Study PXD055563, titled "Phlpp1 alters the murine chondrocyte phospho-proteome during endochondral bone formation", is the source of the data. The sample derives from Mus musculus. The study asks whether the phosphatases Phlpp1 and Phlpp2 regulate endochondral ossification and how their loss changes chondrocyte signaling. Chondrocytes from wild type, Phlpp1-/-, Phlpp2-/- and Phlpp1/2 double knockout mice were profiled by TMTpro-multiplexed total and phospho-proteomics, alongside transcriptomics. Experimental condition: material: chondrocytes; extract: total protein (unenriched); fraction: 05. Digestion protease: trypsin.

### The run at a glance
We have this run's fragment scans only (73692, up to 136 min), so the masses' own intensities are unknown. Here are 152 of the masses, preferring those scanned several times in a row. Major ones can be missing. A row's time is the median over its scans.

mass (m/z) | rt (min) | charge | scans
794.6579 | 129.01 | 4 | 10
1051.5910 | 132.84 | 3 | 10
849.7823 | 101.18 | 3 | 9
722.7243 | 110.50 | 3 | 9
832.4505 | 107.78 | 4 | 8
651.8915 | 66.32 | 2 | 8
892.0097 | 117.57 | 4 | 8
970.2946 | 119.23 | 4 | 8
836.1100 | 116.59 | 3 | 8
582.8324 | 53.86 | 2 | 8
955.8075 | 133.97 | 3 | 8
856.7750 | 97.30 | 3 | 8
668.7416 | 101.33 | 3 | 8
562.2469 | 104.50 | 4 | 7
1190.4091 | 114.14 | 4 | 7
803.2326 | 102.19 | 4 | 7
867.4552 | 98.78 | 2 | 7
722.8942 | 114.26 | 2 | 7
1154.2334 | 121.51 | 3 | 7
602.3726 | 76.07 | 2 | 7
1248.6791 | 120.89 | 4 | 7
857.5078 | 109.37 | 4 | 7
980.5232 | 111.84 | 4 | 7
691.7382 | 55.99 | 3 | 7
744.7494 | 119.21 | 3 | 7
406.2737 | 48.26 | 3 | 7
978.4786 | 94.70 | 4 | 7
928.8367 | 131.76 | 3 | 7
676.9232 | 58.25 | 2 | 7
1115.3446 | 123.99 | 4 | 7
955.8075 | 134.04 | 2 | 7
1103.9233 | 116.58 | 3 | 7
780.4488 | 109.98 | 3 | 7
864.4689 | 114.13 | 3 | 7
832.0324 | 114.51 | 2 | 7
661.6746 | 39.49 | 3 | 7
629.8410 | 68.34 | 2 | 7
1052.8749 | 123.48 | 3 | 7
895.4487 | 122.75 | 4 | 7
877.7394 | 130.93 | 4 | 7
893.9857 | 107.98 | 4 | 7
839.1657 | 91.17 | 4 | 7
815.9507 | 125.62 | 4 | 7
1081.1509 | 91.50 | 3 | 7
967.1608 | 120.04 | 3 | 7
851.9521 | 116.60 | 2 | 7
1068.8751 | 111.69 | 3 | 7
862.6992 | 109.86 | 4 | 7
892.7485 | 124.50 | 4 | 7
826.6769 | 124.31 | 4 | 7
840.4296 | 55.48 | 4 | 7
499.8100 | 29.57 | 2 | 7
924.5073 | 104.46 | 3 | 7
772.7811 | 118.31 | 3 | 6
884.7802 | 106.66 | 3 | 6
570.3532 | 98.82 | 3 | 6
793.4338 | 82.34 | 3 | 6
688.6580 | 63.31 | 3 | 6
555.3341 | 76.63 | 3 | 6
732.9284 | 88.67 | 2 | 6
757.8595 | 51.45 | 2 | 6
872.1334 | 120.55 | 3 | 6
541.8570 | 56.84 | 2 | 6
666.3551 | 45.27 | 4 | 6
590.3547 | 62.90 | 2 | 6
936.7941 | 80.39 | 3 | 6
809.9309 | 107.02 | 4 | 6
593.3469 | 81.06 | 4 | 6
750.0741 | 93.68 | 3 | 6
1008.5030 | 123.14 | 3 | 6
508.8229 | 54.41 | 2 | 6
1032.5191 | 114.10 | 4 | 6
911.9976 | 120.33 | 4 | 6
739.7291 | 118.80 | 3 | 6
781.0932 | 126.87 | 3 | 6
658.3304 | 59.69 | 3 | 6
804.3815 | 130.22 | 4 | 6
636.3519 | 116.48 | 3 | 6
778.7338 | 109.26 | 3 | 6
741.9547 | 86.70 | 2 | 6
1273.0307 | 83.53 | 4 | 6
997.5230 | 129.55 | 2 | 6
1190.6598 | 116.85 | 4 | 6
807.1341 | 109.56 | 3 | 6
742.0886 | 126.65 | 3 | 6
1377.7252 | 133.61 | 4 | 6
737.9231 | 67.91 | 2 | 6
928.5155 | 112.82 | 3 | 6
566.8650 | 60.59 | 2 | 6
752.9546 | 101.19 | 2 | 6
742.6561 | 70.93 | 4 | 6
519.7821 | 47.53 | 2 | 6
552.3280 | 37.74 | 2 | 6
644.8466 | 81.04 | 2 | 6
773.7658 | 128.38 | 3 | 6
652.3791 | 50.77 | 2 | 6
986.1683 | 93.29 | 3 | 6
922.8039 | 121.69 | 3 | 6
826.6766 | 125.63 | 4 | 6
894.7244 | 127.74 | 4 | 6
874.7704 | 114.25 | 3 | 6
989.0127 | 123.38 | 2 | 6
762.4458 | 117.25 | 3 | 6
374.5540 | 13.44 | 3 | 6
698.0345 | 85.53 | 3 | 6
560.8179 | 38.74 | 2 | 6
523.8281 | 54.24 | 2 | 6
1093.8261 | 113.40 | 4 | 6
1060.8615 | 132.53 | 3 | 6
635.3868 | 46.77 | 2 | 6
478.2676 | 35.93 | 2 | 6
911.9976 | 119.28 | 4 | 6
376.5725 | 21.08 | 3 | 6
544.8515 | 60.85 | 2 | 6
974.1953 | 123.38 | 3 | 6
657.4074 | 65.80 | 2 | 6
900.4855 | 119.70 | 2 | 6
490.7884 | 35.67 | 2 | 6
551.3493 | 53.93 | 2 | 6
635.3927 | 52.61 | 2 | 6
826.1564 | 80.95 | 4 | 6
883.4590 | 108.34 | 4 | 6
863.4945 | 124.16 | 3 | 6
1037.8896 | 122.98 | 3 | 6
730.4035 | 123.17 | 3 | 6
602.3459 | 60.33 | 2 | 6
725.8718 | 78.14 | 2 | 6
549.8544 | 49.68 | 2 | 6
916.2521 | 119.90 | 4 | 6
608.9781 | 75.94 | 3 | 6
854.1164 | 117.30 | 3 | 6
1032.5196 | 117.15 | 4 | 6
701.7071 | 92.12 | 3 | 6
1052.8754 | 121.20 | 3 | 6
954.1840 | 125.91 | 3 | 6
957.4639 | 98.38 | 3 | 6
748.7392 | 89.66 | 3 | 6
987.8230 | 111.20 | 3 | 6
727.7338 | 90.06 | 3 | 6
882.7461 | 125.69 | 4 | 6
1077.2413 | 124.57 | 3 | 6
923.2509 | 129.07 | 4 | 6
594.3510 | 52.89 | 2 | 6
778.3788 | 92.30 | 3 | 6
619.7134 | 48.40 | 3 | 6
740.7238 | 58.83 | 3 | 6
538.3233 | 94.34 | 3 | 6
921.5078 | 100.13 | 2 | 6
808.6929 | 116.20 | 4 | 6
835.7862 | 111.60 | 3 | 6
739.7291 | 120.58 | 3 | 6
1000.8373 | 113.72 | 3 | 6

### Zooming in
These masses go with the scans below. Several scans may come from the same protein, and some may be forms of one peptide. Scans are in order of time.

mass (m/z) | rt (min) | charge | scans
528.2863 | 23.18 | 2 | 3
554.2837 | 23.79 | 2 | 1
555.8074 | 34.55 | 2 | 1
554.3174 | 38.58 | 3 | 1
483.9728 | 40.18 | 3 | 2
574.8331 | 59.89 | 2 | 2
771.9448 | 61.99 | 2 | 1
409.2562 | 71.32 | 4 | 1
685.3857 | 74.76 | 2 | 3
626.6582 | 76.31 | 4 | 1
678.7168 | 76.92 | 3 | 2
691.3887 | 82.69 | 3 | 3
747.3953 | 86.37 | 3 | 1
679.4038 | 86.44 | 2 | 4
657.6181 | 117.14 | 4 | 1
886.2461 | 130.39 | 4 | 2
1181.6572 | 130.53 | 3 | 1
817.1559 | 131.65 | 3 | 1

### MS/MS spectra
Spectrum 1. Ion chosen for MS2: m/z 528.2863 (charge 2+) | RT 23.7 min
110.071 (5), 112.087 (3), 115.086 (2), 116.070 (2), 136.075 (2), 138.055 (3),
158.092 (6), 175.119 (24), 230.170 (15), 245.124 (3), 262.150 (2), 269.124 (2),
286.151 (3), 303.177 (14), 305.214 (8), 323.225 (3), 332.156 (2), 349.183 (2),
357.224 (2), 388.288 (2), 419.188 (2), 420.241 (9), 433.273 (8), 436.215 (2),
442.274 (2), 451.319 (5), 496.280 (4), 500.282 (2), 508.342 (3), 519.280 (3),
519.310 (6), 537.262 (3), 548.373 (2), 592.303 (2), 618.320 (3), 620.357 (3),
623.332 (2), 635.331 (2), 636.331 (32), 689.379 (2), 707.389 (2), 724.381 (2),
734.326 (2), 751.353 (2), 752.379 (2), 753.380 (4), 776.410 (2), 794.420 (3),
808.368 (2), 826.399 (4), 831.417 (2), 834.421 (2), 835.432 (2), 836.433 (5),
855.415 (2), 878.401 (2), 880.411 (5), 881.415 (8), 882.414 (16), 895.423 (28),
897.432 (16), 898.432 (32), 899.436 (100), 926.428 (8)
Proposed peptide: (tmtpro)-DVTSSSR
Probability correct: 99%
Source protein: Keratin, type I cytoskeletal 14 (KRT14, P02533, Homo sapiens) (or a close relative), a common contaminant
Ions assigned:
112.087 immonium R-NH3
158.092 y1-NH3
175.119 y1
245.124 y2-NH3
262.150 y2
305.214 intact tag
332.156 y3-NH3
349.183 y3
419.188 y4-NH3
420.241 b1
436.215 y4
519.280 precursor-H2O++
519.310 b2
537.262 y5
618.320 y6-H2O
620.357 b3
636.331 y6
689.379 b4-H2O
707.389 b4
776.410 b5-H2O
794.420 b5

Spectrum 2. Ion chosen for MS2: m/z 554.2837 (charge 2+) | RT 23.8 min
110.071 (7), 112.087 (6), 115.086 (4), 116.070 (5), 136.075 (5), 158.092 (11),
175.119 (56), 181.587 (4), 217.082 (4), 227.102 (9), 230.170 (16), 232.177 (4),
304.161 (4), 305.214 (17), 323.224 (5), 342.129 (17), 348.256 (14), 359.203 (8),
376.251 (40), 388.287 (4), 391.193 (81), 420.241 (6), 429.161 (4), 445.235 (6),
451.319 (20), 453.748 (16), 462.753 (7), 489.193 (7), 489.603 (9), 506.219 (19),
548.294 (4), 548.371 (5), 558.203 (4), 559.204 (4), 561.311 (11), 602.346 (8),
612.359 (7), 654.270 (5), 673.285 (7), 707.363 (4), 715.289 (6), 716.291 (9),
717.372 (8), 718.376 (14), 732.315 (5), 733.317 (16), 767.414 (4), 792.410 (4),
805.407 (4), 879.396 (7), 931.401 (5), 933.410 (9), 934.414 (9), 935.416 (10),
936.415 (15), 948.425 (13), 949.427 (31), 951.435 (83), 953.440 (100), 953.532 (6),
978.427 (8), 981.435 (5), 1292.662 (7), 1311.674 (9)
Proposed peptide: (tmtpro)-APEDSER
Probability correct: 98%
Source protein: Chromodomain-helicase-DNA-binding protein 2 (Chd2, E9PZM4)
Ions assigned:
112.087 immonium R-NH3
158.092 y1-NH3
175.119 y1
304.161 y2
305.214 intact tag
342.129 internal PED
348.256 a1
376.251 b1
391.193 y3
429.161 internal PEDS
489.193 y4-NH3
506.219 y4
558.203 internal PEDSE
602.346 b3
715.289 y6-NH3
717.372 b4
732.315 y6

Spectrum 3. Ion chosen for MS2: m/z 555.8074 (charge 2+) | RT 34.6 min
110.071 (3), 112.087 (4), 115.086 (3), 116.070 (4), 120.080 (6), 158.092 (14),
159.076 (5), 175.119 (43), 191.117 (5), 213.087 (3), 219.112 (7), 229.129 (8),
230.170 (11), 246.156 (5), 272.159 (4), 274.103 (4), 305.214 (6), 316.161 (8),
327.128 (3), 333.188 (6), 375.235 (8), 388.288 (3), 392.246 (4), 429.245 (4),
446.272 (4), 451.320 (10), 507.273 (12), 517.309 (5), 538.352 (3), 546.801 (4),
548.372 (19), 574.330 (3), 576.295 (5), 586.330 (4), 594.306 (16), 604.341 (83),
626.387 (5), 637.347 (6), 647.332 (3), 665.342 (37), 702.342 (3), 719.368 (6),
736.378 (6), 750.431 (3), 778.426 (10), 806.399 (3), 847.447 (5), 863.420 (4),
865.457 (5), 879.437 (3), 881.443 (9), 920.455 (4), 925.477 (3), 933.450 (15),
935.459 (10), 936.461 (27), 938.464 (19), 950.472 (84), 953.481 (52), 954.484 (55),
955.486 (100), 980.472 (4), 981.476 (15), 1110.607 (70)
Proposed peptide: (tmtpro)-SDSALSAR
Probability correct: 99%
Source protein: DNA topoisomerase 2-alpha (Top2a, Q01320)
Ions assigned:
112.087 immonium R-NH3
158.092 y1-NH3
175.119 y1
229.129 y2-NH3
246.156 y2
272.159 internal SAL
274.103 internal DSA
305.214 intact tag
316.161 y3-NH3
333.188 y3
392.246 b1
429.245 y4-NH3
446.272 y4
507.273 b2
517.309 y5
546.801 precursor-H2O++
576.295 b3-H2O
586.330 y6-H2O
594.306 b3
604.341 y6
637.347 a4
647.332 b4-H2O
665.342 b4
702.342 y7-NH3
719.368 y7
750.431 a5
778.426 b5
847.447 b6-H2O
865.457 b6
1110.607 precursor

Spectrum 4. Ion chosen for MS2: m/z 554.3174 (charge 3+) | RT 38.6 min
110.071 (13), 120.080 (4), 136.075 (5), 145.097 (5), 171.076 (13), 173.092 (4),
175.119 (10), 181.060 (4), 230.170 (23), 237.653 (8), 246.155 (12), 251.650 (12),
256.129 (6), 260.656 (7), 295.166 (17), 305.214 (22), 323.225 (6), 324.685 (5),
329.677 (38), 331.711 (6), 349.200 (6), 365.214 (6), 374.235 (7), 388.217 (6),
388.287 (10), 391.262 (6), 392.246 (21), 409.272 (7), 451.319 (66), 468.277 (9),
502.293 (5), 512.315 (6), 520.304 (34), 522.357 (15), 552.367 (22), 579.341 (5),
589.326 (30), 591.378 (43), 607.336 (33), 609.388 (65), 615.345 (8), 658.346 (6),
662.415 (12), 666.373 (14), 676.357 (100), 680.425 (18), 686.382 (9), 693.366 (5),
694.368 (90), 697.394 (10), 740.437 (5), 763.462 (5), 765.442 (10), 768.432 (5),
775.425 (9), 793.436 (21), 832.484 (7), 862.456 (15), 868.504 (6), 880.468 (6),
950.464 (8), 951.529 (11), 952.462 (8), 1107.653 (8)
Proposed peptide: (tmtpro)-SQSSVSTAGTK(tmtpro)
Probability correct: 99%
Source protein: DNA topoisomerase 2-alpha (Top2a, Q01320)
Ions assigned:
145.097 internal TA-CO
173.092 internal TA
305.214 intact tag
331.711 y4-H2O++
392.246 b1
451.319 y1
502.293 b2-H2O
520.304 b2
552.367 y2
579.341 a3
589.326 b3-H2O
591.378 y3-H2O
607.336 b3
609.388 y3
662.415 y4-H2O
666.373 a4
676.357 b4-H2O
680.425 y4
694.368 b4
763.462 y5-H2O
765.442 a5
775.425 b5-H2O
793.436 b5
862.456 b6-H2O
868.504 y6
880.468 b6

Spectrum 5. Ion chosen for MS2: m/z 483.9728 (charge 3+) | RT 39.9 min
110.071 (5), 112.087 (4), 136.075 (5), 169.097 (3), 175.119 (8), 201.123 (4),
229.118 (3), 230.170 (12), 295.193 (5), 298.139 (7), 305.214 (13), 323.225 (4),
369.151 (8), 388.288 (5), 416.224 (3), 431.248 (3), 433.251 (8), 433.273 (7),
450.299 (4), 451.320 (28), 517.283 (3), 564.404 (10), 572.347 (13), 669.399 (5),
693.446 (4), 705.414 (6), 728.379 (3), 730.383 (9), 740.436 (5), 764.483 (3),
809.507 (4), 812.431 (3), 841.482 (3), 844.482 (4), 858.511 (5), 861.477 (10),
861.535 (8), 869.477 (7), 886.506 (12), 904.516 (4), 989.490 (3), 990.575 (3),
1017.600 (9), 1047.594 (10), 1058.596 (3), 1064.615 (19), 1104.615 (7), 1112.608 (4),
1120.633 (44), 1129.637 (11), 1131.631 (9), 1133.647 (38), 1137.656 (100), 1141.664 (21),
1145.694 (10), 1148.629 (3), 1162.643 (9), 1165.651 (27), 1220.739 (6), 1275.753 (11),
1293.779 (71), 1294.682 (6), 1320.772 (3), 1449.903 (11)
Proposed peptide: (tmtpro)-QRPAEIK(tmtpro)
Probability correct: 99%
Source protein: Keratin, type I cytoskeletal 14 (KRT14, P02533, Homo sapiens) (or a close relative), a common contaminant
Ions assigned:
112.087 immonium R-NH3
295.193 b2++
305.214 intact tag
433.273 b1
451.320 y1
564.404 y2
572.347 b2-NH3
669.399 b3-NH3
693.446 y3
740.436 b4-NH3
764.483 y4
858.511 a5
861.535 y5
869.477 b5-NH3
886.506 b5
1449.903 precursor

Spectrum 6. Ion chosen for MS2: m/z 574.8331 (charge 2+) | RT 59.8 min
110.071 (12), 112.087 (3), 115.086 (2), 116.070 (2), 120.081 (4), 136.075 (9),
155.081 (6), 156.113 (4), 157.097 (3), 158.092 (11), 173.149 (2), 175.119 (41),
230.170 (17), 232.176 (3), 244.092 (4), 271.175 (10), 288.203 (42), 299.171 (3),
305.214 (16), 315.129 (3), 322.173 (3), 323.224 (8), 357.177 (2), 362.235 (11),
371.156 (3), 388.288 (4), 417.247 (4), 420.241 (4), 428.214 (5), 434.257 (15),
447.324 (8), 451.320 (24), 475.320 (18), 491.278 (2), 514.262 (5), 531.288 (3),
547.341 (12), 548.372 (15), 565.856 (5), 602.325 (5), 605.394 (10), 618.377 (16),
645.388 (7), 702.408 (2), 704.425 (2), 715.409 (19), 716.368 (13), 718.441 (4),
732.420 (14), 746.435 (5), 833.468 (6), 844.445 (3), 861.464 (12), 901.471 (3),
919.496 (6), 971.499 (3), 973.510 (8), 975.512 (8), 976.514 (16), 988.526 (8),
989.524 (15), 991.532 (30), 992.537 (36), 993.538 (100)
Proposed peptide: (tmtpro)-ELANEIR
Probability correct: 90%
Next best: (tmtpro)-ELANELR (confidence 5%)
Mass alone cannot separate the I and L versions.
Source protein: Rho GTPase-activating protein 35 (Arhgap35, Q91YM2) (or a close relative)
Ions assigned (first sequence):
112.087 immonium R-NH3
158.092 y1-NH3
175.119 y1
271.175 y2-NH3
288.203 y2
299.171 internal LAN
305.214 intact tag
315.129 internal ANE
357.177 internal NEI
417.247 y3
428.214 internal LANE
434.257 b1
514.262 y4-NH3
531.288 y4
547.341 b2
602.325 y5
618.377 b3
704.425 a4
715.409 y6
732.420 b4
833.468 a5
861.464 b5

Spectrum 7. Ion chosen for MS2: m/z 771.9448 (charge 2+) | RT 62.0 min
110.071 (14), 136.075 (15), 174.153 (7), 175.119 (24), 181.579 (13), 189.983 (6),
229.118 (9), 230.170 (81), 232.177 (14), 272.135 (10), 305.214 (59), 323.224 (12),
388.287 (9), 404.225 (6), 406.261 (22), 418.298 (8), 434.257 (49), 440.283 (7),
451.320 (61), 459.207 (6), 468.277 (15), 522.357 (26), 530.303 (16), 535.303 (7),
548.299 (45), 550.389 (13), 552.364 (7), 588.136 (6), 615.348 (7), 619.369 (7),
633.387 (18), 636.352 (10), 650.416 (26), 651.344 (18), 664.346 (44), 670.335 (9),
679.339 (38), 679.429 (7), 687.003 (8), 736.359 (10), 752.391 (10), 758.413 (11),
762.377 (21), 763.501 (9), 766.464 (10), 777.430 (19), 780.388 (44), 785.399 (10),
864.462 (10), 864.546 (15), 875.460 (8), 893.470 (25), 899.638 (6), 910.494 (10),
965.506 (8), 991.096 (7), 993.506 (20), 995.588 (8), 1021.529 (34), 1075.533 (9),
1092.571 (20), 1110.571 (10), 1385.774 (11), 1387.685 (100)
Proposed peptide: (tmtpro)-ENMTLQAK(tmtpro)
Probability correct: 99%
Source protein: DNA topoisomerase 2-alpha (Top2a, Q01320)
Ions assigned:
305.214 intact tag
406.261 a1
434.257 b1
451.320 y1
522.357 y2
548.299 b2
633.387 y3-NH3
650.416 y3
651.344 a3
679.339 b3
752.391 a4
762.377 b4-H2O
763.501 y4
780.388 b4
864.546 y5
875.460 b5-H2O
893.470 b5
995.588 y6
1021.529 b6
1075.533 b7-NH3
1092.571 b7

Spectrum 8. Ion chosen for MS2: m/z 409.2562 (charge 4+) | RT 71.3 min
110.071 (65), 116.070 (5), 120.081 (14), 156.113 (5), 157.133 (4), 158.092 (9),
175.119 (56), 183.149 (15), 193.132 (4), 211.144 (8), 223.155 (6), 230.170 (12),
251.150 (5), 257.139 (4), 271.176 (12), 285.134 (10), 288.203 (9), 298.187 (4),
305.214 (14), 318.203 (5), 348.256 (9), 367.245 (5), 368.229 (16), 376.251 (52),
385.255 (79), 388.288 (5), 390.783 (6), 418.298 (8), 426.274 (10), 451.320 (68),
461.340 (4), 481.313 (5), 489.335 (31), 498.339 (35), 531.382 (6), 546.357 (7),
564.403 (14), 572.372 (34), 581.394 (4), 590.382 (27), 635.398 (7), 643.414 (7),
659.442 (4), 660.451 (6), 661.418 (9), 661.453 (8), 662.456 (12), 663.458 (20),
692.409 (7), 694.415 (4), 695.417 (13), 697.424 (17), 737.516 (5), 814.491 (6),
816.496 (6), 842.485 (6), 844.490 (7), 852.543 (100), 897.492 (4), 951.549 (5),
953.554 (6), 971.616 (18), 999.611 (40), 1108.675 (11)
Proposed peptide: (tmtpro)-K(tmtpro)DFHLPLR
Probability correct: 99%
Source protein: Carboxypeptidase M (Cpm, Q80V42)
Ions assigned:
110.071 immonium H
120.081 immonium F
158.092 y1-NH3
175.119 y1
183.149 internal LP-CO
193.132 y3++
211.144 internal LP
223.155 internal HL-CO
251.150 internal HL
257.139 internal FH-CO
271.176 y2-NH3
285.134 internal FH
288.203 y2
305.214 intact tag
318.203 y5++
367.245 y3-H2O
368.229 y3-NH3
385.255 y3
481.313 y4-NH3
498.339 y4
635.398 y5
737.516 b1
852.543 b2
897.492 y7
971.616 a3
999.611 b3

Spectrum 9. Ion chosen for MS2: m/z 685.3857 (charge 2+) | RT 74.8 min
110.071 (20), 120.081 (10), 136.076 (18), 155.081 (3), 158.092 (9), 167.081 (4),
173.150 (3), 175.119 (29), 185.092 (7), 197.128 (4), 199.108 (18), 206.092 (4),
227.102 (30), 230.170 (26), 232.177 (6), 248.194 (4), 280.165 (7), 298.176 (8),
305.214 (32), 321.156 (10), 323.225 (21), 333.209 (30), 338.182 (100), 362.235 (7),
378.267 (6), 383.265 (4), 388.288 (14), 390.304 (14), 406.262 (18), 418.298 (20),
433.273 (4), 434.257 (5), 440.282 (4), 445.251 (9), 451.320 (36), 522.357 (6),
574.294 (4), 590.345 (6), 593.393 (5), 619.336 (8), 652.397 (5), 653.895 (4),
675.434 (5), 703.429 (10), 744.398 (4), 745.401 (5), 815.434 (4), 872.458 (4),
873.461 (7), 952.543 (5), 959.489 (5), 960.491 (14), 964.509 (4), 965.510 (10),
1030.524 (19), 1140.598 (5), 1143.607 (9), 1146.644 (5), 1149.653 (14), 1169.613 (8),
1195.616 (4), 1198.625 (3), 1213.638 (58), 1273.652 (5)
Proposed peptide: (tmtpro)-TPSLITDYR
Probability correct: 99%
Source protein: DNA topoisomerase 2-alpha (Top2a, Q01320)
Ions assigned:
136.076 immonium Y
158.092 y1-NH3
175.119 y1
280.165 internal PSL-H2O
298.176 internal PSL
305.214 intact tag
321.156 y2-NH3
338.182 y2
378.267 a1
406.262 b1
590.345 b3
675.434 a4
703.429 b4
964.509 y8

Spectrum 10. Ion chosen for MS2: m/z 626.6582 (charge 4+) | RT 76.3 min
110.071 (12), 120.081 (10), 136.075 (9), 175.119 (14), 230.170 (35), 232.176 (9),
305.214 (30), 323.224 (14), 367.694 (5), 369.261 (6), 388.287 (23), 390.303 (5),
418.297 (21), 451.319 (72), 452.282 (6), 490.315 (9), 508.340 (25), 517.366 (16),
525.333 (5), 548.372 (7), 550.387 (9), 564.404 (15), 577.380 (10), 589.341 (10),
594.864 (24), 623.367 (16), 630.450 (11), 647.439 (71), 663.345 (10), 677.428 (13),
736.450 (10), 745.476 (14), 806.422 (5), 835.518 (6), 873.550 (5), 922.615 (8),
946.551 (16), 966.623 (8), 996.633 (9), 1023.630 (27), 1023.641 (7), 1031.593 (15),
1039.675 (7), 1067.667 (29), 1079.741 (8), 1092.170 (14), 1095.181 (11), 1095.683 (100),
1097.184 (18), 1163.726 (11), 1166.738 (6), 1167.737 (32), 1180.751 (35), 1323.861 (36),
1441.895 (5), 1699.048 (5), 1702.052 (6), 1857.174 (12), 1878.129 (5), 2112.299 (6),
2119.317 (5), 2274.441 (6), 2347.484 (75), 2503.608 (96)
Proposed peptide: (tmtpro)-K(tmtpro)QTTLPFK(tmtpro)PVK(tmtpro)
Probability correct: 99%
Source protein: DNA topoisomerase 2-alpha (Top2a, Q01320)
Ions assigned:
120.081 immonium F
305.214 intact tag
369.261 b1++
451.319 y1
525.333 b4-H2O++
550.387 y2
647.439 y3
677.428 internal PFK(tmtpro)
873.550 internal PFK(tmtpro)PV
966.623 b3
1039.675 a4
1067.667 b4
1079.741 y4
1163.726 b5-NH3
1180.751 b5
1323.861 y6
1857.174 b8
2503.608 precursor

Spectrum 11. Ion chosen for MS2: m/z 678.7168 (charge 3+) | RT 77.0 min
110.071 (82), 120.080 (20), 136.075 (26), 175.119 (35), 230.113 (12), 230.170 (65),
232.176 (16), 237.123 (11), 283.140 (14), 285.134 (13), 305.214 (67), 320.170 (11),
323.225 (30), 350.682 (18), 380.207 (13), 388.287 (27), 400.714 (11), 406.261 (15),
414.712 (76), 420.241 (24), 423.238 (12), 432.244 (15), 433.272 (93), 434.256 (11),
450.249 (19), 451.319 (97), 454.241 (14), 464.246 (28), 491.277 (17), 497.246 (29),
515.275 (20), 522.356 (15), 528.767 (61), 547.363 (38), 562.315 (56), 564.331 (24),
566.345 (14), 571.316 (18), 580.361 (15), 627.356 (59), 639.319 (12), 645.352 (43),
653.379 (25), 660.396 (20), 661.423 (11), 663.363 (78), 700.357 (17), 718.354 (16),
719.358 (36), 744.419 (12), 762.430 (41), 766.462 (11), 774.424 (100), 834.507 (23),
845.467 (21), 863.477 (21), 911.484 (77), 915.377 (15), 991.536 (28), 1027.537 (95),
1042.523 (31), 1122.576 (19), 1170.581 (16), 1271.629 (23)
Proposed peptide: (tmtpro)-EHEQVEVLLSDK(tmtpro)
Probability correct: 99%
Source protein: ER degradation-enhancing alpha-mannosidase-like protein 3 (Edem3, Q2HXL6)
Ions assigned:
110.071 immonium H
305.214 intact tag
350.682 b3++
406.261 a1
414.712 b4++
434.256 b1
451.319 y1
464.246 b5++
528.767 b6++
566.345 y2
571.316 b2
653.379 y3
700.357 b3
766.462 y4

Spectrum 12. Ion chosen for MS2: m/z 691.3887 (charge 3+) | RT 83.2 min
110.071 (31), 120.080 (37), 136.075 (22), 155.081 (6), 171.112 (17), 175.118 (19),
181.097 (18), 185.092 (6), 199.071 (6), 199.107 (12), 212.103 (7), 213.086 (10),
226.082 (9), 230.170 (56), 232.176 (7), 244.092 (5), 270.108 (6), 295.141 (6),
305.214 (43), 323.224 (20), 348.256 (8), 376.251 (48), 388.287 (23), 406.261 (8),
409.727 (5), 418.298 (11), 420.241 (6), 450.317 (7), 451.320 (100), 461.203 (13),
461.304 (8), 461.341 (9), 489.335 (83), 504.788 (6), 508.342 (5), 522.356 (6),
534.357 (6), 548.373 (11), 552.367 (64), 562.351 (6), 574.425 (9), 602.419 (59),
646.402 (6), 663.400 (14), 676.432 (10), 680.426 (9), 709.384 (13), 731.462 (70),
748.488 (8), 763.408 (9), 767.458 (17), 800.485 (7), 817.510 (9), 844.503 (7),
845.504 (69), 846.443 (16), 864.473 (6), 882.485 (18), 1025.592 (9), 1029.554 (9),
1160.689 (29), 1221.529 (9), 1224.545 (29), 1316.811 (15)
Proposed peptide: (tmtpro)-ALIENPTFDSQTK(tmtpro)
Probability correct: 99%
Source protein: DNA topoisomerase 2-alpha (Top2a, Q01320)
Ions assigned:
120.080 immonium F
171.112 internal PT-CO
181.097 internal PT-H2O
199.107 internal PT
212.103 internal NP
226.082 internal EN-H2O
244.092 internal EN
305.214 intact tag
348.256 a1
376.251 b1
451.320 y1
461.203 internal PTFD
461.341 a2
489.335 b2
534.357 y2-H2O
552.367 y2
574.425 a3
602.419 b3
663.400 y3-NH3
680.426 y3
731.462 b4
767.458 y4
817.510 a5
845.504 b5
864.473 y5-H2O
882.485 y5
1025.592 b7-H2O
1029.554 y6

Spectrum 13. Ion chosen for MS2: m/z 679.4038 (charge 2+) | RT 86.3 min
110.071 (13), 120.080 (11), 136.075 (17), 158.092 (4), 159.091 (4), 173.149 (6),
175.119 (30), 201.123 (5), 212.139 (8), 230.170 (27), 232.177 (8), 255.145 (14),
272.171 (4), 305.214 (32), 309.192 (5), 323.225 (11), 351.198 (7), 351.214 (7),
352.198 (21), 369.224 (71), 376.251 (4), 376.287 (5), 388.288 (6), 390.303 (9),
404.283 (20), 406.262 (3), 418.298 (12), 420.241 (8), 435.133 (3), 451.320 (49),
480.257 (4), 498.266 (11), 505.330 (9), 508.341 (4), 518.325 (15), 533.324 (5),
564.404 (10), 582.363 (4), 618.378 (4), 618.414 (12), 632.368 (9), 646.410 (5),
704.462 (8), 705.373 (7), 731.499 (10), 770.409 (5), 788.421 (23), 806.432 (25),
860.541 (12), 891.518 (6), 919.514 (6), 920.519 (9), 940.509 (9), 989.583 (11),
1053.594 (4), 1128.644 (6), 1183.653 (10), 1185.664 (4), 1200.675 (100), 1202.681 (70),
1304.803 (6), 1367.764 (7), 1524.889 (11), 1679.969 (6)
Proposed peptide: (tmtpro)-ISILEEPPR
Probability correct: 99%
Source protein: SPATS2-like protein (Spats2l, Q91WJ7)
Ions assigned:
158.092 y1-NH3
175.119 y1
255.145 y2-NH3
272.171 y2
305.214 intact tag
351.214 y3-H2O
352.198 y3-NH3
369.224 y3
390.303 a1
418.298 b1
480.257 y4-H2O
498.266 y4
505.330 b2
618.414 b3
731.499 b4
860.541 b5
940.509 y8
989.583 b6
Looks chimeric with: (tmtpro)-VNNSSLIGVGYTQTLRPGVK(tmtpro) [z=4] - y1 451.320, b2 518.325, b3 632.368, y4 704.462, b5 806.432, b6 919.514, y13 1679.969

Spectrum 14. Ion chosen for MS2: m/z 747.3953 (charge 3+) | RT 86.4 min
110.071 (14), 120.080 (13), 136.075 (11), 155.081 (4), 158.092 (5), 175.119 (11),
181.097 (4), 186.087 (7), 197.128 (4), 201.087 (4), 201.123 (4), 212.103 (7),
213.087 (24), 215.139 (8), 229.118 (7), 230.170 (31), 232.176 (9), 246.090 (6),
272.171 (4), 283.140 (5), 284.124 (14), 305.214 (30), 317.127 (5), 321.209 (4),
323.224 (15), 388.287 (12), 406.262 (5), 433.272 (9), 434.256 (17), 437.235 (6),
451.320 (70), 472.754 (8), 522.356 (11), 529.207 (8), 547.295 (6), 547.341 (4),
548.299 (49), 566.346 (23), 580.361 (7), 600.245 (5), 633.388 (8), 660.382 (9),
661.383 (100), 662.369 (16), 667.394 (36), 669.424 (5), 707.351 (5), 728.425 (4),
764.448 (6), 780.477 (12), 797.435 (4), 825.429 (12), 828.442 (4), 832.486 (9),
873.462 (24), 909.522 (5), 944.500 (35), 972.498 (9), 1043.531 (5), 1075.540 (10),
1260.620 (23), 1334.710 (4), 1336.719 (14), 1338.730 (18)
Proposed peptide: (tmtpro)-QDLPN(deam)AMNAAEITDK(tmtpro)
Probability correct: 95%
Source protein: ADP-ribosylation factor 1 (Arf1, P84078) (or a close relative)
Ions assigned:
158.092 internal NA-CO
186.087 internal NA
197.128 internal IT-H2O
201.087 internal AE
201.123 internal DL-CO
213.087 internal PN(deam)
215.139 internal IT
229.118 internal DL
246.090 internal MN
284.124 internal PN(deam)A
305.214 intact tag
317.127 internal AMN
433.272 b1
451.320 y1
529.207 internal PN(deam)AMN
548.299 b2
566.346 y2
600.245 internal PN(deam)AMNA
633.388 a3
661.383 b3
667.394 y3
780.477 y4
873.462 b5
909.522 y5
944.500 b6
1075.540 b7
1260.620 b9

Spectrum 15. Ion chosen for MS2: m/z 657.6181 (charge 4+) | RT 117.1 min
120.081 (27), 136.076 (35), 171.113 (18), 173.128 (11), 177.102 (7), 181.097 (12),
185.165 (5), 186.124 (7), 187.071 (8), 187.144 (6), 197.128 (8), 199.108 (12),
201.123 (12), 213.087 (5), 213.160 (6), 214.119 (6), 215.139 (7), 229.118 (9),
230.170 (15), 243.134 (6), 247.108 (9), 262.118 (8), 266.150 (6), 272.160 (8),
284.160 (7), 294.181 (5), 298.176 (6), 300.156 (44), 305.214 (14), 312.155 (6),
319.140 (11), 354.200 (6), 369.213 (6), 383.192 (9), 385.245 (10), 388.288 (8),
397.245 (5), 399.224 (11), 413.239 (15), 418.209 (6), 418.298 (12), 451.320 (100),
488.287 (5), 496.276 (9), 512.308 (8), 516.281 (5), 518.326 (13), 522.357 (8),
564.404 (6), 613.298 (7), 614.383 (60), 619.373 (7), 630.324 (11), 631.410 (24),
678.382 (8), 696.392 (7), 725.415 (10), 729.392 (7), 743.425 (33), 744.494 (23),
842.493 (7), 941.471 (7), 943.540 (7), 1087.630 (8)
Proposed peptide: LGEIVTTIPTIGFNVETVEYK(tmtpro)
Probability correct: 90%
Source protein: ADP-ribosylation factor 1 (Arf1, P84078) (or a close relative)
Ions assigned:
120.081 immonium F
136.076 immonium Y
171.113 b2
173.128 internal VT-CO
181.097 internal PT-H2O
185.165 internal IV-CO
186.124 internal NV-CO
187.071 internal GE
187.144 internal TI-CO
197.128 internal TI-H2O
199.108 internal PT
201.123 internal VT
213.160 internal IV
214.119 internal NV
215.139 internal TI
229.118 internal VE
243.134 internal EI
262.118 internal FN
272.160 a3
300.156 b3
305.214 intact tag
319.140 internal GFN
369.213 internal PTIG
385.245 a4
399.224 internal GEIV
413.239 b4
418.209 internal GFNV
451.320 y1
512.308 b5
516.281 internal PTIGF
614.383 y2
630.324 internal PTIGFN
696.392 b7-H2O
725.415 y3-H2O
743.425 y3
842.493 y4
943.540 y5

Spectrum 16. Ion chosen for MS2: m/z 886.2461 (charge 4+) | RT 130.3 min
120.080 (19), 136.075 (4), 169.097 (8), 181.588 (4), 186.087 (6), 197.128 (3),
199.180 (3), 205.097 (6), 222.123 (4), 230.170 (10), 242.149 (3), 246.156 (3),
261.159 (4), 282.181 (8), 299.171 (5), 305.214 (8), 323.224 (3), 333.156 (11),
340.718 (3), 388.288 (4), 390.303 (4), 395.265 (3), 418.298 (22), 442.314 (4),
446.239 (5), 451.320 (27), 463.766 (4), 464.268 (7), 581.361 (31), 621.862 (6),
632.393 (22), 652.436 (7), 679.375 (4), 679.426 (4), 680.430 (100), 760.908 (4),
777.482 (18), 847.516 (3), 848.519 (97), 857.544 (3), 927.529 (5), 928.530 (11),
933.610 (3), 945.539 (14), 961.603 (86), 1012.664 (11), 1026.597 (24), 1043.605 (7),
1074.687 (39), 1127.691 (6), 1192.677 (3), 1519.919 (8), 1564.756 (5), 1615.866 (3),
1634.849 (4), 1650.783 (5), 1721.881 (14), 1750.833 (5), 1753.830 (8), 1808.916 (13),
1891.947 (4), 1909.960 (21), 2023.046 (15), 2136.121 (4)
Proposed peptide: (tmtpro)-IYVPALIFGQLLTSSNYDDDEK(tmtpro)K(tmtpro)
Probability correct: 99%
Source protein: DNA topoisomerase 2-alpha (Top2a, Q01320)
Ions assigned:
120.080 immonium F
136.075 immonium Y
169.097 internal PA
186.087 internal GQ
197.128 internal VP
205.097 internal FG
242.149 internal QL
261.159 internal IF
282.181 internal PAL
299.171 internal GQL
305.214 intact tag
333.156 internal FGQ
390.303 a1
395.265 internal PALI
418.298 b1
442.314 y2++
446.239 internal IFGQ
451.320 y1
581.361 b2
621.862 y5++
652.436 a3
679.375 y6++
680.430 b3
760.908 y7++
777.482 b4
848.519 b5
933.610 a6
961.603 b6
1012.664 y3
1074.687 b7
1127.691 y4
1519.919 b11
1634.849 y8
1721.881 y9
1808.916 y10
1891.947 y11-H2O
1909.960 y11
2023.046 y12
2136.121 y13

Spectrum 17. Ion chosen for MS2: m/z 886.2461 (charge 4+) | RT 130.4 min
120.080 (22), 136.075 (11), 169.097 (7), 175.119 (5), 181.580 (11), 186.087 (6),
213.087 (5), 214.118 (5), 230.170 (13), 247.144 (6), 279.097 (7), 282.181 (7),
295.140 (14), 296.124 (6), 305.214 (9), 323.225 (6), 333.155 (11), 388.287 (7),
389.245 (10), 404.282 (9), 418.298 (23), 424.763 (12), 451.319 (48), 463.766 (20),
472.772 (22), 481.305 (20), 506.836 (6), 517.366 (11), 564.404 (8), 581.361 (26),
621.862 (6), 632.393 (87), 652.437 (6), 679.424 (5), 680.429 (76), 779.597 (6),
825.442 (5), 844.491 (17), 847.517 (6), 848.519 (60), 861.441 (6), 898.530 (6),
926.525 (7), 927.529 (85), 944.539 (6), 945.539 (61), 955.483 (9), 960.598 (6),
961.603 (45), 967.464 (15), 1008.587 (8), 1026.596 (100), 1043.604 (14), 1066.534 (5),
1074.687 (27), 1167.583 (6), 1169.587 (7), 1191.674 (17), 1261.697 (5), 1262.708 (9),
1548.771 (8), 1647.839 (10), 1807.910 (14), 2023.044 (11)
Same precursor as scan 16 and at about the same time. Shared peaks include scan 16's b2, b3, b5, b6, b7, y1, y5++ and y12.
Proposed peptide: (tmtpro)-IYVPALIFGQLLTSSNYDDDEK(tmtpro)K(tmtpro)
Probability correct: 99%
Source protein: DNA topoisomerase 2-alpha (Top2a, Q01320)
Ions assigned:
120.080 immonium F
136.075 immonium Y
282.181 internal PAL
305.214 intact tag
333.155 internal FGQ
418.298 b1
451.319 y1
506.836 y3++
581.361 b2
621.862 y5++
652.437 a3
680.429 b3
848.519 b5
861.441 y9++
955.483 y11++
961.603 b6
1074.687 b7
2023.044 y12

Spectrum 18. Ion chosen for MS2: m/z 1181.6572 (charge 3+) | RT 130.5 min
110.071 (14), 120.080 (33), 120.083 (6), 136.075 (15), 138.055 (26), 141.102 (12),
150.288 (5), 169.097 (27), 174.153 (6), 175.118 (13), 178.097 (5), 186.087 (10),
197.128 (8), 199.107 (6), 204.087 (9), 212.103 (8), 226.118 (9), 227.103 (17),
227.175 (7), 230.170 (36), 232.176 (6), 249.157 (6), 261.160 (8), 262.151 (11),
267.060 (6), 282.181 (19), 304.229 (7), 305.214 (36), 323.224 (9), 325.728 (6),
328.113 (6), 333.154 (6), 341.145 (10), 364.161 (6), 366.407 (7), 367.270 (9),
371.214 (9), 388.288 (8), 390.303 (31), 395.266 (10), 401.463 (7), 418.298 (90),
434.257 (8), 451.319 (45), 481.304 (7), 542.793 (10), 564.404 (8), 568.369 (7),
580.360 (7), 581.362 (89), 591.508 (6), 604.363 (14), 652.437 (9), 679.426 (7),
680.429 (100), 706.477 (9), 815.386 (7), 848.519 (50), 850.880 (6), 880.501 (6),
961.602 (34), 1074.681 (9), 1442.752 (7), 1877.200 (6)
Proposed peptide: (tmtpro)-IYVPALIFGQLLTSSNYDDDEK(tmtpro)K(tmtpro) with an M+1 precursor
Probability correct: 85%
Source protein: DNA topoisomerase 2-alpha (Top2a, Q01320)
Ions assigned:
120.080 immonium F
136.075 immonium Y
141.102 internal PA-CO
169.097 internal PA
186.087 internal GQ
197.128 internal VP
227.175 internal LI
261.160 internal IF
282.181 internal PAL
305.214 intact tag
333.154 internal FGQ
390.303 a1
395.266 internal PALI
418.298 b1
451.319 y1
581.362 b2
652.437 a3
680.429 b3
848.519 b5
961.602 b6
1074.681 b7

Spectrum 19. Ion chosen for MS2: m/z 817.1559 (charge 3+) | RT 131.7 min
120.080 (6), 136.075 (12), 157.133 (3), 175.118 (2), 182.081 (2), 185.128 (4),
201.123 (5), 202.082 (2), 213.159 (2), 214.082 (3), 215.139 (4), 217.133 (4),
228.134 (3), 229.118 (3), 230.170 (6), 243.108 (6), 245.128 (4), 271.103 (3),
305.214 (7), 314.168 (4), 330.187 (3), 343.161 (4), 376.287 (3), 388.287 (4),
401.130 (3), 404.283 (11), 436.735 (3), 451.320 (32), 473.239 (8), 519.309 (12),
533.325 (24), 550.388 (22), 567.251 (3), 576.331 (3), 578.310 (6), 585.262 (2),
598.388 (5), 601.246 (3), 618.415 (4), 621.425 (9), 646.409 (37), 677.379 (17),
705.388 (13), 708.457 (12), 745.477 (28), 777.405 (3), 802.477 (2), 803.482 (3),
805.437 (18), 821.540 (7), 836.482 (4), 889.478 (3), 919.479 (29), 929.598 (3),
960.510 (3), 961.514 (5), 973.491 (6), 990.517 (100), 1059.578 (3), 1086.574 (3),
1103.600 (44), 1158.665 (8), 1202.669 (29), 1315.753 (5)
Proposed peptide: (tmtpro)-GESVQNALVLAELLSAVK(tmtpro)
Probability correct: 99%
Source protein: Transmembrane protein 87A (Tmem87a, Q8BXN9)
Ions assigned:
157.133 internal AL-CO
185.128 internal AL
201.123 internal LS
213.159 internal LV
228.134 internal VQ
243.108 internal QN
305.214 intact tag
314.168 internal LAE
451.320 y1
550.388 y2
578.310 b3
621.425 y3
677.379 b4
708.457 y4
805.437 b5
821.540 y5
919.479 b6
973.491 b7-NH3
990.517 b7
1086.574 b8-NH3
1103.600 b8
1202.669 b9
1315.753 b10

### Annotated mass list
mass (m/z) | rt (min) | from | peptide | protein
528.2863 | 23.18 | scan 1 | (tmtpro)-DVTSSSR | KRT14 of Homo sapiens (or a close relative), a contaminant
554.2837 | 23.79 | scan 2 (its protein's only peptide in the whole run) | (tmtpro)-APEDSER | Chd2 (rests on one peptide)
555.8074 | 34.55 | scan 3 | (tmtpro)-SDSALSAR | Top2a
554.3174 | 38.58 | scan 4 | (tmtpro)-SQSSVSTAGTK(tmtpro) | Top2a
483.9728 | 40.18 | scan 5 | (tmtpro)-QRPAEIK(tmtpro) | KRT14 of Homo sapiens (or a close relative), a contaminant
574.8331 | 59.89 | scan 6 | (tmtpro)-ELANEIR | Arhgap35 (or a close relative)
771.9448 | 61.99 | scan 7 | (tmtpro)-ENMTLQAK(tmtpro) | Top2a
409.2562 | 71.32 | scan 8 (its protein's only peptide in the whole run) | (tmtpro)-K(tmtpro)DFHLPLR | Cpm (rests on one peptide)
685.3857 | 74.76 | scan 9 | (tmtpro)-TPSLITDYR | Top2a
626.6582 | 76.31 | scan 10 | (tmtpro)-K(tmtpro)QTTLPFK(tmtpro)PVK(tmtpro) | Top2a
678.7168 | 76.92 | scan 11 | (tmtpro)-EHEQVEVLLSDK(tmtpro) | Edem3
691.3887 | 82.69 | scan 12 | (tmtpro)-ALIENPTFDSQTK(tmtpro) | Top2a
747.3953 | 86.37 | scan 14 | (tmtpro)-QDLPN(deam)AMNAAEITDK(tmtpro) | Arf1 (or a close relative)
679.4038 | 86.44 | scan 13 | (tmtpro)-ISILEEPPR | Spats2l
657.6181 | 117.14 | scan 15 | LGEIVTTIPTIGFNVETVEYK(tmtpro) | Arf1 (or a close relative)
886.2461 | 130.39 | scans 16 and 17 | (tmtpro)-IYVPALIFGQLLTSSNYDDDEK(tmtpro)K(tmtpro) | Top2a
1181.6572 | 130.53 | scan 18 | (tmtpro)-IYVPALIFGQLLTSSNYDDDEK(tmtpro)K(tmtpro) with an M+1 precursor | Top2a
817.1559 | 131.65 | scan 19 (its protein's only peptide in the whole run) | (tmtpro)-GESVQNALVLAELLSAVK(tmtpro) | Tmem87a (rests on one peptide)

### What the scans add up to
- Scans 1 and 5: 2 peptides of Keratin, type I cytoskeletal 14 (KRT14, P02533, Homo sapiens), a common contaminant. These scans cover residues 154-160 and 440-446 of its 472 residues.
- Scans 3, 4, 7, 9, 10, 12, 16, 17 and 18: 7 peptides of DNA topoisomerase 2-alpha (Top2a, Q01320). These scans cover residues 134-156, 365-385, 949-957, 1272-1282, 1419-1429 and 1439-1446 of its 1528 residues.
- Scans 14 and 15: 2 peptides of ADP-ribosylation factor 1 (Arf1, P84078). These scans cover residues 39-59 and 128-142 of its 181 residues. Each could also come from a close relative.